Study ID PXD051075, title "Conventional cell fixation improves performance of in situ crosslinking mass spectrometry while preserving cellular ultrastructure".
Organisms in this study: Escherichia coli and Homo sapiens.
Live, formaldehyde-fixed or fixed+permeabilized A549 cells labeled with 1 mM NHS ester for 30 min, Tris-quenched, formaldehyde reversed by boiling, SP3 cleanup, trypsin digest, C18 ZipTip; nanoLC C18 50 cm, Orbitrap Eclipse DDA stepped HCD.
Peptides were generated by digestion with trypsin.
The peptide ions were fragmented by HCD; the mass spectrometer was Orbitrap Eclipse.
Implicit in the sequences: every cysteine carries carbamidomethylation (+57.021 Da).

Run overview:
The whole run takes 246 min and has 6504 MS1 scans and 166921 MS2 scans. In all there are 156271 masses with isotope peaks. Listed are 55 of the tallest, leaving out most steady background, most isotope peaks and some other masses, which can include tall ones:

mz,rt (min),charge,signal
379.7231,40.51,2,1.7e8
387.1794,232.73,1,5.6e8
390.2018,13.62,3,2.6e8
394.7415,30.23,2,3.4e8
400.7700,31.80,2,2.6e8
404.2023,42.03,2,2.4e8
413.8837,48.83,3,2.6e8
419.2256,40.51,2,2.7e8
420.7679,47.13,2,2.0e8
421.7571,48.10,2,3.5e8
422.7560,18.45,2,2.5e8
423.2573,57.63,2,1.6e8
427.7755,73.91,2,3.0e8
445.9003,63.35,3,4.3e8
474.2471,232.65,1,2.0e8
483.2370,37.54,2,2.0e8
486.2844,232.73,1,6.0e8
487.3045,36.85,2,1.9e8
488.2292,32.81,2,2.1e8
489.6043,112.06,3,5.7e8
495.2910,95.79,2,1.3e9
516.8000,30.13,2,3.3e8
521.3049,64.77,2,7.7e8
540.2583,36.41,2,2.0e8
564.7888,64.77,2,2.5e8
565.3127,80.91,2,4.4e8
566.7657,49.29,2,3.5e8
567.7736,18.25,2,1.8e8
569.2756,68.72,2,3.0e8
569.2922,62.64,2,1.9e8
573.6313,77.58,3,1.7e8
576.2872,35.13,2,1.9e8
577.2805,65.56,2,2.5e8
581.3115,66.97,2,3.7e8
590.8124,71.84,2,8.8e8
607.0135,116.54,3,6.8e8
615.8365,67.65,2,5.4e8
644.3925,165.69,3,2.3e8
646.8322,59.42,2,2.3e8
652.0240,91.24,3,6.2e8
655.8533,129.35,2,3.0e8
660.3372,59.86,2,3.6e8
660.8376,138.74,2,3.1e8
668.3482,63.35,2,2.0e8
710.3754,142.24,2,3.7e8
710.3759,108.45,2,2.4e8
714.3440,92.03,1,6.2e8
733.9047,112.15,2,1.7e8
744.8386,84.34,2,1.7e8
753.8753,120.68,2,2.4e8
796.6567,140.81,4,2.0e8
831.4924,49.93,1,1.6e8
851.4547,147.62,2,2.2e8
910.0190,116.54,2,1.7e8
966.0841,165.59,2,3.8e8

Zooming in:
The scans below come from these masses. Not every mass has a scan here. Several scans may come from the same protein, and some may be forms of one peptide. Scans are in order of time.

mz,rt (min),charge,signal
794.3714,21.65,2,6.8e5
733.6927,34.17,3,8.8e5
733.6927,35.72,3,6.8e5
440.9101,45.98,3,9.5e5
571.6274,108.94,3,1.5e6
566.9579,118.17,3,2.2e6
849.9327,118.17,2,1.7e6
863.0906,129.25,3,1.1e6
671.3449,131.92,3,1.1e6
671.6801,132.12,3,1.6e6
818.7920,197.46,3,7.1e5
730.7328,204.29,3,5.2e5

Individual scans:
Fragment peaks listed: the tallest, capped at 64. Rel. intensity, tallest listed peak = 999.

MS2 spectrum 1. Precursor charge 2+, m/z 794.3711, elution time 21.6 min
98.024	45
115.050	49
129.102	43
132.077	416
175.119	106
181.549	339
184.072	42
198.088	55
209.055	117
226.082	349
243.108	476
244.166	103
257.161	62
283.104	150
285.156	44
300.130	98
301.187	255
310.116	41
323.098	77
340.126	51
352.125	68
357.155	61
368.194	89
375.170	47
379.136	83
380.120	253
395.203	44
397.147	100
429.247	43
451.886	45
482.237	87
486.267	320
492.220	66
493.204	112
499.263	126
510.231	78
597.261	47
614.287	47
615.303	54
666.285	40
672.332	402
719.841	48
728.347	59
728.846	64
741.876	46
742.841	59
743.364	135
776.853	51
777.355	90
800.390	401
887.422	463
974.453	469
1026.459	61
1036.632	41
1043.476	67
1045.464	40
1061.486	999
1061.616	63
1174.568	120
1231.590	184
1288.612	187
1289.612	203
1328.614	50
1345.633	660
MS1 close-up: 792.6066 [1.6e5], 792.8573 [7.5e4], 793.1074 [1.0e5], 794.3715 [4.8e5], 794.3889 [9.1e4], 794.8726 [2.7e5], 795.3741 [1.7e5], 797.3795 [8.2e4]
Assigned peaks:
  244.166 y2 +PK
  301.187 y3 +G
  429.247 y4 +Q
  486.267 y5 +G
  672.332 y7 +GE
  743.364 y8 +A
  800.390 y9 +G
  887.422 y10 +S
  974.453 y11 +S
  1061.486 y12 +S
  1174.568 y13 +L
  1231.590 y14 +G
  1288.612 y15 +G
  1345.633 y16 +G
  243.108 b2 +NQ
  300.130 b3 +G
  357.155 b4 +G
  614.287 b7 +GLS
  129.102 y1-H2O
  1043.476 y12-H2O
  1328.614 y16-NH3
  728.347 y17-H2O++
  226.082 b2-NH3
  283.104 b3-NH3
  340.126 b4-NH3
  397.147 b5-NH3
  510.231 b6-NH3
  597.261 b7-NH3
  115.050 internal GG
  285.156 internal GGGL
  728.846 y17-H2O++ iso1
  1289.612 y15 iso1
Match: NQGGGLSSSGAGEGQGPK
Chance of being right: 0.99
Protein: Bifunctional glutamate/proline--tRNA ligase (EPRS1, P07814)

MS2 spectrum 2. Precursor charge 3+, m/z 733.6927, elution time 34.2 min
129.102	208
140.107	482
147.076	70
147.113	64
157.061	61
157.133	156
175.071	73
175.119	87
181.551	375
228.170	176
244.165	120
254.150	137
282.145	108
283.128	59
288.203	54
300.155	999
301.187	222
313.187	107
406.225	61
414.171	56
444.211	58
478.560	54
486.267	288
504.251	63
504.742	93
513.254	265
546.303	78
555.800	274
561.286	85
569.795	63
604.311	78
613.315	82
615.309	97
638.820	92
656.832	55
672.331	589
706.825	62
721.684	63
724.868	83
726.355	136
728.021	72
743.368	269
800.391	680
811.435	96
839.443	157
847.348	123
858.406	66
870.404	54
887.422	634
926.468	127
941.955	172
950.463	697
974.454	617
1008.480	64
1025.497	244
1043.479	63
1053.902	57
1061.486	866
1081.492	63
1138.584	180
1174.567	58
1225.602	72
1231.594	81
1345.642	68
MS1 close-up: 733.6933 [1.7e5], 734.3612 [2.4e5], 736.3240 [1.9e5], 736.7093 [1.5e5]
Against scan 1, this peptide measures about 611.33 Da heavier. Shared peaks include scan 1's y8, y9, y10, y11, y12, y13, y14 and y16.
Assigned peaks:
  147.113 y1 +K
  244.165 y2 +P
  301.187 y3 +G
  486.267 y5 +GQ
  615.309 y6 +E
  672.331 y7 +G
  743.368 y8 +A
  800.391 y9 +G
  887.422 y10 +S
  444.211 y10++
  974.454 y11 +S
  1061.486 y12 +S
  1174.567 y13 +L
  1231.594 y14 +G
  1345.642 y16 +GG
  950.463 y21++
  300.155 b2 +K(prop)D
  1025.497 b10
  513.254 b10++
  1138.584 b11 +L
  569.795 b11++
  613.315 b12++ +S
  656.832 b13++ +S
  129.102 y1-H2O
  1043.479 y12-H2O
  941.955 y21-NH3++
  282.145 b2-H2O
  283.128 b2-NH3
  1008.480 b10-NH3
  504.251 b10-H2O++
  504.742 b10-NH3++
  561.286 b11-NH3++
  604.311 b12-H2O++
  157.133 a1
  728.021 parent-NH3+++
  147.076 internal SS-CO
  157.061 internal SS-H2O
  175.071 internal SS
  313.187 internal PSK
Match: K(prop)DPSKNQGGGLSSSGAGEGQGPK
Chance of being right: 0.60
Could also be: (prop)-KDPSKNQGGGLSSSGAGEGQGPK (prob. 0.25)
Protein: Bifunctional glutamate/proline--tRNA ligase (EPRS1, P07814)

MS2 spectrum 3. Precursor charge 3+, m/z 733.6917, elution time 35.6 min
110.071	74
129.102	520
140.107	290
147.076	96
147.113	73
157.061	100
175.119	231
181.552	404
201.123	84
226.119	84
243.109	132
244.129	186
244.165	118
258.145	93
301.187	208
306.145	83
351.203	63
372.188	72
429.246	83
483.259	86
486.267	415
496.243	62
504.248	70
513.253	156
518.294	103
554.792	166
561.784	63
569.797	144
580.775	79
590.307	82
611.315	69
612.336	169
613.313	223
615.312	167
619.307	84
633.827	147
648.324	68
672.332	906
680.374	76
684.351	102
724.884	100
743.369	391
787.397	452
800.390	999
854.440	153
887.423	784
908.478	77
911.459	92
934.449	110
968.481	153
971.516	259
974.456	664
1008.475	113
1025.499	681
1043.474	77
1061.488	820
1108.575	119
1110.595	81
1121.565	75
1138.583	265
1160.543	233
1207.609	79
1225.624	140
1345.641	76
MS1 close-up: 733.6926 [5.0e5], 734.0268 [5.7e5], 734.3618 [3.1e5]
Against scan 1, the neutral mass is about 611.33 Da heavier. Recurring here: scan 1's y5, y7, y8, y9, y10, y11, y12 and y16. Moved by the same mass: that scan's b2 to 854.440 (b7 here), b3 to 911.459 (b8 here), b4 to 968.481 (b9 here), b7 to 1225.624 (b12 here).
Assigned peaks:
  147.113 y1 +K
  244.165 y2 +P
  301.187 y3 +G
  429.246 y4 +Q
  486.267 y5 +G
  615.312 y6 +E
  672.332 y7 +G
  743.369 y8 +A
  372.188 y8++
  800.390 y9 +G
  887.423 y10 +S
  974.456 y11 +S
  1061.488 y12 +S
  1345.641 y16
  244.129 b2 +KD
  612.336 b5 +PSK(prop)
  854.440 b7 +NQ
  911.459 b8 +G
  968.481 b9 +G
  1025.499 b10 +G
  513.253 b10++
  1138.583 b11 +L
  569.797 b11++
  1225.624 b12 +S
  613.313 b12++
  129.102 y1-H2O
  1043.474 y12-H2O
  226.119 b2-H2O
  1008.475 b10-NH3
  504.248 b10-H2O++
  1121.565 b11-NH3
  1207.609 b12-H2O
  1110.595 a11
  201.123 internal LS
  243.109 internal NQ
  258.145 internal GLS
  483.259 internal PSK(prop)N
  611.315 internal PSK(prop)NQ
Match: KDPSK(prop)NQGGGLSSSGAGEGQGPK
Chance of being right: 0.90
Protein: Bifunctional glutamate/proline--tRNA ligase (EPRS1, P07814)

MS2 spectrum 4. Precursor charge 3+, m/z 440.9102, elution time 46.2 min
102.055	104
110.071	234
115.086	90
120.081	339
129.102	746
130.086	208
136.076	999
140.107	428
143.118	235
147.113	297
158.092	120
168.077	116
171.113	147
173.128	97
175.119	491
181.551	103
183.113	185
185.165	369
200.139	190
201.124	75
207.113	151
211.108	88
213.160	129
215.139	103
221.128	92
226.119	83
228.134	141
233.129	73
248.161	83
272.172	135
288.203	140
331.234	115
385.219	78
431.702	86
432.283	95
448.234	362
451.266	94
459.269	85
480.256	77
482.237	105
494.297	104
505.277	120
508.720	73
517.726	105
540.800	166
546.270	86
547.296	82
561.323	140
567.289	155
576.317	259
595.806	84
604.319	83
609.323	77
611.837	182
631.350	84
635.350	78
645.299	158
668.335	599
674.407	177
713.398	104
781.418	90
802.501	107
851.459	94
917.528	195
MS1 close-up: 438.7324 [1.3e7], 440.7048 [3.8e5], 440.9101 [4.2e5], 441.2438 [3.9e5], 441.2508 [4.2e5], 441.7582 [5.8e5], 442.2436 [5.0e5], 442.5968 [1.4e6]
Assigned peaks:
  147.113 y1 +K
  331.234 y2 +K(prop)
  494.297 y3 +Y
  609.323 y4 +D
  851.459 y6 +NK
  547.296 y8++ +LE
  604.319 y9++ +N
  228.134 b2 +LN
  129.102 y1-H2O
  130.086 y1-NH3
  595.806 y9-NH3++
  211.108 b2-NH3
  200.139 a2
  102.055 immonium E
  136.076 immonium Y
Match: LNLENKDYK(prop)K
Chance of being right: 0.90
Protein: Bifunctional glutamate/proline--tRNA ligase (EPRS1, P07814)

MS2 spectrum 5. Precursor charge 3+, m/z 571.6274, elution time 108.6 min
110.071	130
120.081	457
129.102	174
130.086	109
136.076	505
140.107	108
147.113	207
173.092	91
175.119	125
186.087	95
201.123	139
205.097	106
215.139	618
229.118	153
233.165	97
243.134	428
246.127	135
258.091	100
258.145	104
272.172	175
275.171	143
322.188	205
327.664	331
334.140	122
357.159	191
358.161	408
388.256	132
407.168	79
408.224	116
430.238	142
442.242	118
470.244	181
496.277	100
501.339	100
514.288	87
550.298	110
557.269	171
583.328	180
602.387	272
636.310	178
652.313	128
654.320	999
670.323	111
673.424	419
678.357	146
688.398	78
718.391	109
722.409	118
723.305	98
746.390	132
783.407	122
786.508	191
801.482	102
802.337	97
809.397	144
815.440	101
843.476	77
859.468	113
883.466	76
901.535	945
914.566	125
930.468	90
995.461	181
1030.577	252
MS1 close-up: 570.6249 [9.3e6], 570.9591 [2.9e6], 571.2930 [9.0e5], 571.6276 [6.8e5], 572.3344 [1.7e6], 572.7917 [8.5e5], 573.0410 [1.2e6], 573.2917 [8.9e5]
Assigned peaks:
  147.113 y1 +K
  442.242 y4 +GHT
  557.269 y5 +D
  654.320 y6 +P
  327.664 y6++
  930.468 y8 +YI
  670.323 b6
  783.407 b7 +I
  129.102 y1-H2O
  130.086 y1-NH3
  636.310 y6-H2O
  652.313 b6-H2O
  173.092 a2
  357.159 internal PCV
  407.168 internal PDGH
  470.244 internal PCVL
  583.328 internal PCVLI
  746.390 internal PCVLIY
  110.071 immonium H
  136.076 immonium Y
Match: EAPCVLIYIPDGHTK
Chance of being right: 0.90
Protein: Bifunctional glutamate/proline--tRNA ligase (EPRS1, P07814)
Apparently also in the isolation window: LEDLATLIQK [z=2] - b2 243.134, y2 275.171, b3 358.161, y3 388.256, y4 501.339, y5 602.387, y6 673.424, y7 786.508, y8 901.535, y9 1030.577

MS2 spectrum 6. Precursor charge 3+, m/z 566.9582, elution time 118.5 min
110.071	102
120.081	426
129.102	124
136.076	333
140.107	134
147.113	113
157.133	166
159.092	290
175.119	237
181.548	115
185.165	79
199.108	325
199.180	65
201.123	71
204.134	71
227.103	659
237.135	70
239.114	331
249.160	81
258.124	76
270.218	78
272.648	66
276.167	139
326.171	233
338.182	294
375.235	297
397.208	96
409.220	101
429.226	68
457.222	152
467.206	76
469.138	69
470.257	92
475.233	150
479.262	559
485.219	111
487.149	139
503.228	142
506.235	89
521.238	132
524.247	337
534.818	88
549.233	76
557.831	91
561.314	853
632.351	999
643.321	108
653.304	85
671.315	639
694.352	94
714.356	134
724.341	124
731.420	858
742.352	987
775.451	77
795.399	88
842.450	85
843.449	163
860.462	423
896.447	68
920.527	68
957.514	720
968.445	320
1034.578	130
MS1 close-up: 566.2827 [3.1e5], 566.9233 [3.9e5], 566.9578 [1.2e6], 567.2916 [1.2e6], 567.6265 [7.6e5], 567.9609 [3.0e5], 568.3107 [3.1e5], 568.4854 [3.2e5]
Assigned peaks:
  175.119 y1 +R
  276.167 y2 +T
  375.235 y3 +V
  561.314 y4 +W
  632.351 y5 +A
  731.420 y6 +V
  860.462 y7 +E
  957.514 y8 +P
  479.262 y8++
  239.114 b2 +TH
  338.182 b3 +V
  409.220 b4 +A
  524.247 b5 +D
  671.315 b6 +F
  742.352 b7 +A
  968.445 b9 +PE
  272.648 y4-NH3++
  842.450 y7-H2O
  470.257 y8-H2O++
  506.235 b5-H2O
  653.304 b6-H2O
  724.341 b7-H2O
  643.321 a6
  714.356 a7
  199.108 internal PE-CO
  201.123 internal VT
  227.103 internal PE
  237.135 internal HV
  258.124 internal AW
  326.171 internal PEV
  397.208 internal APEV
  110.071 immonium H
  120.081 immonium F
  159.092 immonium W
Match: THVADFAPEVAWVTR
Chance of being right: 0.99
Protein: Bifunctional glutamate/proline--tRNA ligase (EPRS1, P07814)

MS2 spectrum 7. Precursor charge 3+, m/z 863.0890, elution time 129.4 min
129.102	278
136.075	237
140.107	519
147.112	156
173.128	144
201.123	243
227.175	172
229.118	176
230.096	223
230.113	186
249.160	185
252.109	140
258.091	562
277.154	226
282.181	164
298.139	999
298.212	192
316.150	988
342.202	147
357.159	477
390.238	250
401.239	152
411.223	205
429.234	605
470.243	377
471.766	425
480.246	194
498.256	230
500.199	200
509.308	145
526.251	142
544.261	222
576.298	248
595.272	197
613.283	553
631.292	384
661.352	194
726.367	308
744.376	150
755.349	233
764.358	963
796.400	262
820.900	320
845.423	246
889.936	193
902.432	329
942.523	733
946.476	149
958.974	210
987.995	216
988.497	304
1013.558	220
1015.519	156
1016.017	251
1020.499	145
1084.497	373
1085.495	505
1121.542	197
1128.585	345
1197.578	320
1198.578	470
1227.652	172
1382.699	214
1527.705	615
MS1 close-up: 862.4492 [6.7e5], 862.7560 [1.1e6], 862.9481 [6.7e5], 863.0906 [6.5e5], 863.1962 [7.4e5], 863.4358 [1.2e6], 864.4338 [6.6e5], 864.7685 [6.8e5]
Assigned peaks:
  147.112 y1 +K
  576.298 y6
  1020.499 y9 +K(prop)EM
  1121.542 y10 +T
  1527.705 y14
  764.358 y14++
  820.900 y15++ +I
  902.432 y16++ +Y
  958.974 y17++ +I
  1015.519 y18++ +L
  298.139 b3 +EAP
  946.476 b8
  129.102 y1-H2O
  755.349 y14-H2O++
  357.159 internal PCV
  390.238 internal LIY
  470.243 internal PCVL
  136.075 immonium Y
  1016.017 y18++ iso1
Match: EAPCVLIYIPDGHTK(prop)EMPTSGSK isolated at M+1
Chance of being right: 0.40
Could also be: something else (prob. 0.60)
Protein: Bifunctional glutamate/proline--tRNA ligase (EPRS1, P07814), if the peptide is right

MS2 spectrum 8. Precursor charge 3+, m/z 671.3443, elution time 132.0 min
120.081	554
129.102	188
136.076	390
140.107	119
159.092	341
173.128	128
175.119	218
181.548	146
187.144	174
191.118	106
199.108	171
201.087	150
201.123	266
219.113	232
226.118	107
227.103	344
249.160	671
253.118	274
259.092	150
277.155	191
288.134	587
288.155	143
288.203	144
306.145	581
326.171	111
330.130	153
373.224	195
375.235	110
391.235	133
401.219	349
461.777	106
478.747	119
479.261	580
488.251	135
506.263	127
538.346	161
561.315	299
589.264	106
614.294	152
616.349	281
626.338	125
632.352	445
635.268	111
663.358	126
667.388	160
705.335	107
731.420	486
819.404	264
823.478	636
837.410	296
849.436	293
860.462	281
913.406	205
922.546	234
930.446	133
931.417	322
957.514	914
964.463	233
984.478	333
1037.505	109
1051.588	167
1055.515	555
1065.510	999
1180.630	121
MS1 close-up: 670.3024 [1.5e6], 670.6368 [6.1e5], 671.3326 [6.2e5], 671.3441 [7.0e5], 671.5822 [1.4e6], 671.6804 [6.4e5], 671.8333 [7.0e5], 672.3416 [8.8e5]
Relative to scan 6, this peptide measures about 313.16 Da heavier. Shared peaks include that scan's y1, y3, y4, y5, y6, y7, y8 and y8++. Shifted by that mass: that scan's b5 to 837.410 (b7 here), b6 to 984.478 (b8 here), b7 to 1055.515 (b9 here).
Assigned peaks:
  175.119 y1 +R
  375.235 y3 +VT
  561.315 y4 +W
  632.352 y5 +A
  731.420 y6 +V
  860.462 y7 +E
  957.514 y8 +P
  479.261 y8++
  837.410 b7
  984.478 b8 +F
  1055.515 b9 +A
  819.404 b14++
  506.263 y9-NH3++
  199.108 b3-H2O++
  1037.505 b9-H2O
  326.171 internal PEV
  120.081 immonium F
  159.092 immonium W
Match: EK(prop)THVADFAPEVAWVTR
Chance of being right: 0.70
Could also be: something else (prob. 0.30)
Protein: Bifunctional glutamate/proline--tRNA ligase (EPRS1, P07814), if the peptide is right

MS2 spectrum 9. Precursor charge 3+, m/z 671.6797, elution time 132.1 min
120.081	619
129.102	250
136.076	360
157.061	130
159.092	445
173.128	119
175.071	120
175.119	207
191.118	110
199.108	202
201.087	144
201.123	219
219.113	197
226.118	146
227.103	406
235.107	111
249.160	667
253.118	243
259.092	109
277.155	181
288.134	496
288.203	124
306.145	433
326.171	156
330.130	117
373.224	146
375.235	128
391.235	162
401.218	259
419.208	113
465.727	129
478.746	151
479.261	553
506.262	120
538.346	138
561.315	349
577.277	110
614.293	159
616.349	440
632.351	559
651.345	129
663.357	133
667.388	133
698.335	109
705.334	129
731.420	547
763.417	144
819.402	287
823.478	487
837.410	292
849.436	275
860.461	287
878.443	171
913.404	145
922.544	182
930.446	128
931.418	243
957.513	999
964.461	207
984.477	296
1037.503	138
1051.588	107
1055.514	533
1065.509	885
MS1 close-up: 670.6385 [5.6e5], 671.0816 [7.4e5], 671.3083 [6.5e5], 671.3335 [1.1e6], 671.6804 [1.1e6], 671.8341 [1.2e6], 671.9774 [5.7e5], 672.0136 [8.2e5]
Assigned peaks:
  175.119 y1 +R
  375.235 y3 +VT
  561.315 y4 +W
  632.351 y5 +A
  731.420 y6 +V
  860.461 y7 +E
  957.513 y8 +P
  479.261 y8++
  651.345 b5
  837.410 b7 +AD
  419.208 b7++
  984.477 b8 +F
  1055.514 b9 +A
  819.402 b14++
  506.262 y9-NH3++
  199.108 b3-H2O++
  1037.503 b9-H2O
  173.128 internal VT-CO
  191.118 internal FA-CO
  201.123 internal VT
  219.113 internal FA
  227.103 internal PE
  326.171 internal PEV
  120.081 immonium F
  159.092 immonium W
Match: EK(prop)THVADFAPEVAWVTR isolated at M+1
Chance of being right: 0.90
Protein: Bifunctional glutamate/proline--tRNA ligase (EPRS1, P07814)

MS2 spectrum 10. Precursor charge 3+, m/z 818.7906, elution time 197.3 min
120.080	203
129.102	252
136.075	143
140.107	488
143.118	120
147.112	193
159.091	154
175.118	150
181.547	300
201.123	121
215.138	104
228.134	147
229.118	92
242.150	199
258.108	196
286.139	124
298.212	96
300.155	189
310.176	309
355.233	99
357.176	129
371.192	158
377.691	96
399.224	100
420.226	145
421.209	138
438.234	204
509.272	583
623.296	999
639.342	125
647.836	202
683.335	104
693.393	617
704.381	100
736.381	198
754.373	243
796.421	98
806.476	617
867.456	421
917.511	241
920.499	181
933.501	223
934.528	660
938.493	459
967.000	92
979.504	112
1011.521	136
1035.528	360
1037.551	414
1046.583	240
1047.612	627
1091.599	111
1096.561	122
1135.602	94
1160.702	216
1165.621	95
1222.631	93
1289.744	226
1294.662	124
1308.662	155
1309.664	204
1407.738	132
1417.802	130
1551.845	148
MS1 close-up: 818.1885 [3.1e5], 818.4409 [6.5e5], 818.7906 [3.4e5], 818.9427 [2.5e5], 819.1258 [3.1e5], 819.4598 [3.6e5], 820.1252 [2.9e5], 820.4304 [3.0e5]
Assigned peaks:
  147.112 y1 +K
  310.176 y2 +Y
  438.234 y3 +Q
  509.272 y4 +A
  693.393 y5 +K(prop)
  806.476 y6 +L
  934.528 y7 +Q
  1047.612 y8 +L
  1160.702 y9 +L
  1289.744 y10 +E
  1417.802 y11 +Q
  639.342 b6
  754.373 b7 +D
  377.691 b7++
  867.456 b8 +I
  938.493 b9 +A
  1165.621 b11 +VQ
  1294.662 b12 +E
  647.836 b12++
  1407.738 b13 +L
  704.381 b13++
  129.102 y1-H2O
  420.226 y3-H2O
  421.209 y3-NH3
  917.511 y7-NH3
  201.123 internal DI-CO
  228.134 internal QV
  229.118 internal DI
  242.150 internal LQ
  258.108 internal QE
  298.212 internal LK(prop)
  300.155 internal DIA
  355.233 internal LLQ
  357.176 internal VQE
  371.192 internal QEL
  399.224 internal VDIA
  683.335 internal PKDQVD
  136.075 immonium Y
Match: APKDQVDIAVQELLQLK(prop)AQYK
Chance of being right: 0.90
Protein: Bifunctional glutamate/proline--tRNA ligase (EPRS1, P07814)

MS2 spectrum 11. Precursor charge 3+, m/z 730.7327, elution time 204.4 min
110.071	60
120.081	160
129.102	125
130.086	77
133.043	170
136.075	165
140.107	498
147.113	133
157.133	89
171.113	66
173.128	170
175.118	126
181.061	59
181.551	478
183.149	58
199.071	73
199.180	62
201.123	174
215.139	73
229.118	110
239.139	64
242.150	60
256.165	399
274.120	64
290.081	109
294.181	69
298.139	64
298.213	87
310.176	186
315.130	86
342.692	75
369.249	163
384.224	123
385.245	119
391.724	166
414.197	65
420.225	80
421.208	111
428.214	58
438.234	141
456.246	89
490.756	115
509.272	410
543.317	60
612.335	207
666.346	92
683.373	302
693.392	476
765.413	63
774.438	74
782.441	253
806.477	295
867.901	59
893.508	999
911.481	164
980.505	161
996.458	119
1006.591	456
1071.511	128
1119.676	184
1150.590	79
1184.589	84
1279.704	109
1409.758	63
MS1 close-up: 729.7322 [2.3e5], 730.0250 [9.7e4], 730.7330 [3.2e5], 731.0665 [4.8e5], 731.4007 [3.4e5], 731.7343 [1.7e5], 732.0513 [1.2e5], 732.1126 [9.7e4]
Assigned peaks:
  147.113 y1 +K
  310.176 y2 +Y
  438.234 y3 +Q
  509.272 y4 +A
  693.392 y5 +K(prop)
  806.477 y6 +L
  893.508 y7 +S
  1006.591 y8 +L
  1119.676 y9 +L
  1279.704 y10 +C
  256.165 b2 +AK(prop)
  369.249 b3 +I
  242.150 b4++ +N
  612.335 b5 +E
  683.373 b6 +A
  782.441 b7 +V
  391.724 b7++
  911.481 b8 +E
  456.246 b8++
  1071.511 b9 +C
  1184.589 b10 +L
  129.102 y1-H2O
  130.086 y1-NH3
  420.225 y3-H2O
  421.208 y3-NH3
  239.139 b2-NH3
  666.346 b6-NH3
  765.413 b7-NH3
  171.113 internal AV
  173.128 internal LS-CO
  201.123 internal LS
  229.118 internal VE
  274.120 internal CL
  290.081 internal EC
  298.213 internal K(prop)I
  315.130 internal NEA
  384.224 internal K(prop)AQ
  385.245 internal SLK(prop)
  414.197 internal NEAV
  428.214 internal INEA
  133.043 immonium C(cam)
  136.075 immonium Y
Match: AK(prop)INEAVECLLSLK(prop)AQYK
Chance of being right: 0.80
Could also be: something else (prob. 0.20)
Protein: Bifunctional glutamate/proline--tRNA ligase (EPRS1, P07814), if the peptide is right

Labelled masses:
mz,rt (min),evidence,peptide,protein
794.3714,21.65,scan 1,NQGGGLSSSGAGEGQGPK,EPRS1
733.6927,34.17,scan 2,K(prop)DPSKNQGGGLSSSGAGEGQGPK (site uncertain),EPRS1
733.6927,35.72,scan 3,KDPSK(prop)NQGGGLSSSGAGEGQGPK,EPRS1
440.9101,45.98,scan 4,LNLENKDYK(prop)K,EPRS1
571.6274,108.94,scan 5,EAPCVLIYIPDGHTK,EPRS1
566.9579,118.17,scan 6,THVADFAPEVAWVTR,EPRS1
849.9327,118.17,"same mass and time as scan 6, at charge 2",THVADFAPEVAWVTR,EPRS1
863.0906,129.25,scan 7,EAPCVLIYIPDGHTK(prop)EMPTSGSK isolated at M+1 (only a guess),"EPRS1, if the peptide is right"
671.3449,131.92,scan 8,EK(prop)THVADFAPEVAWVTR (uncertain),"EPRS1, if the peptide is right"
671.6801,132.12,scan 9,EK(prop)THVADFAPEVAWVTR isolated at M+1,EPRS1
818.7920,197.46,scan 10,APKDQVDIAVQELLQLK(prop)AQYK,EPRS1
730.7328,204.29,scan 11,AK(prop)INEAVECLLSLK(prop)AQYK (uncertain),"EPRS1, if the peptide is right"

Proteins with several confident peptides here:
- Scans 1, 2, 3, 4, 5, 6, 9 and 10: 7 peptides of Bifunctional glutamate/proline--tRNA ligase (EPRS1, P07814). These scans cover residues 594-603, 694-708, 923-943, 987-1009 and 1090-1106 of its 1512 residues. Scans 7, 8 and 11 may belong here too.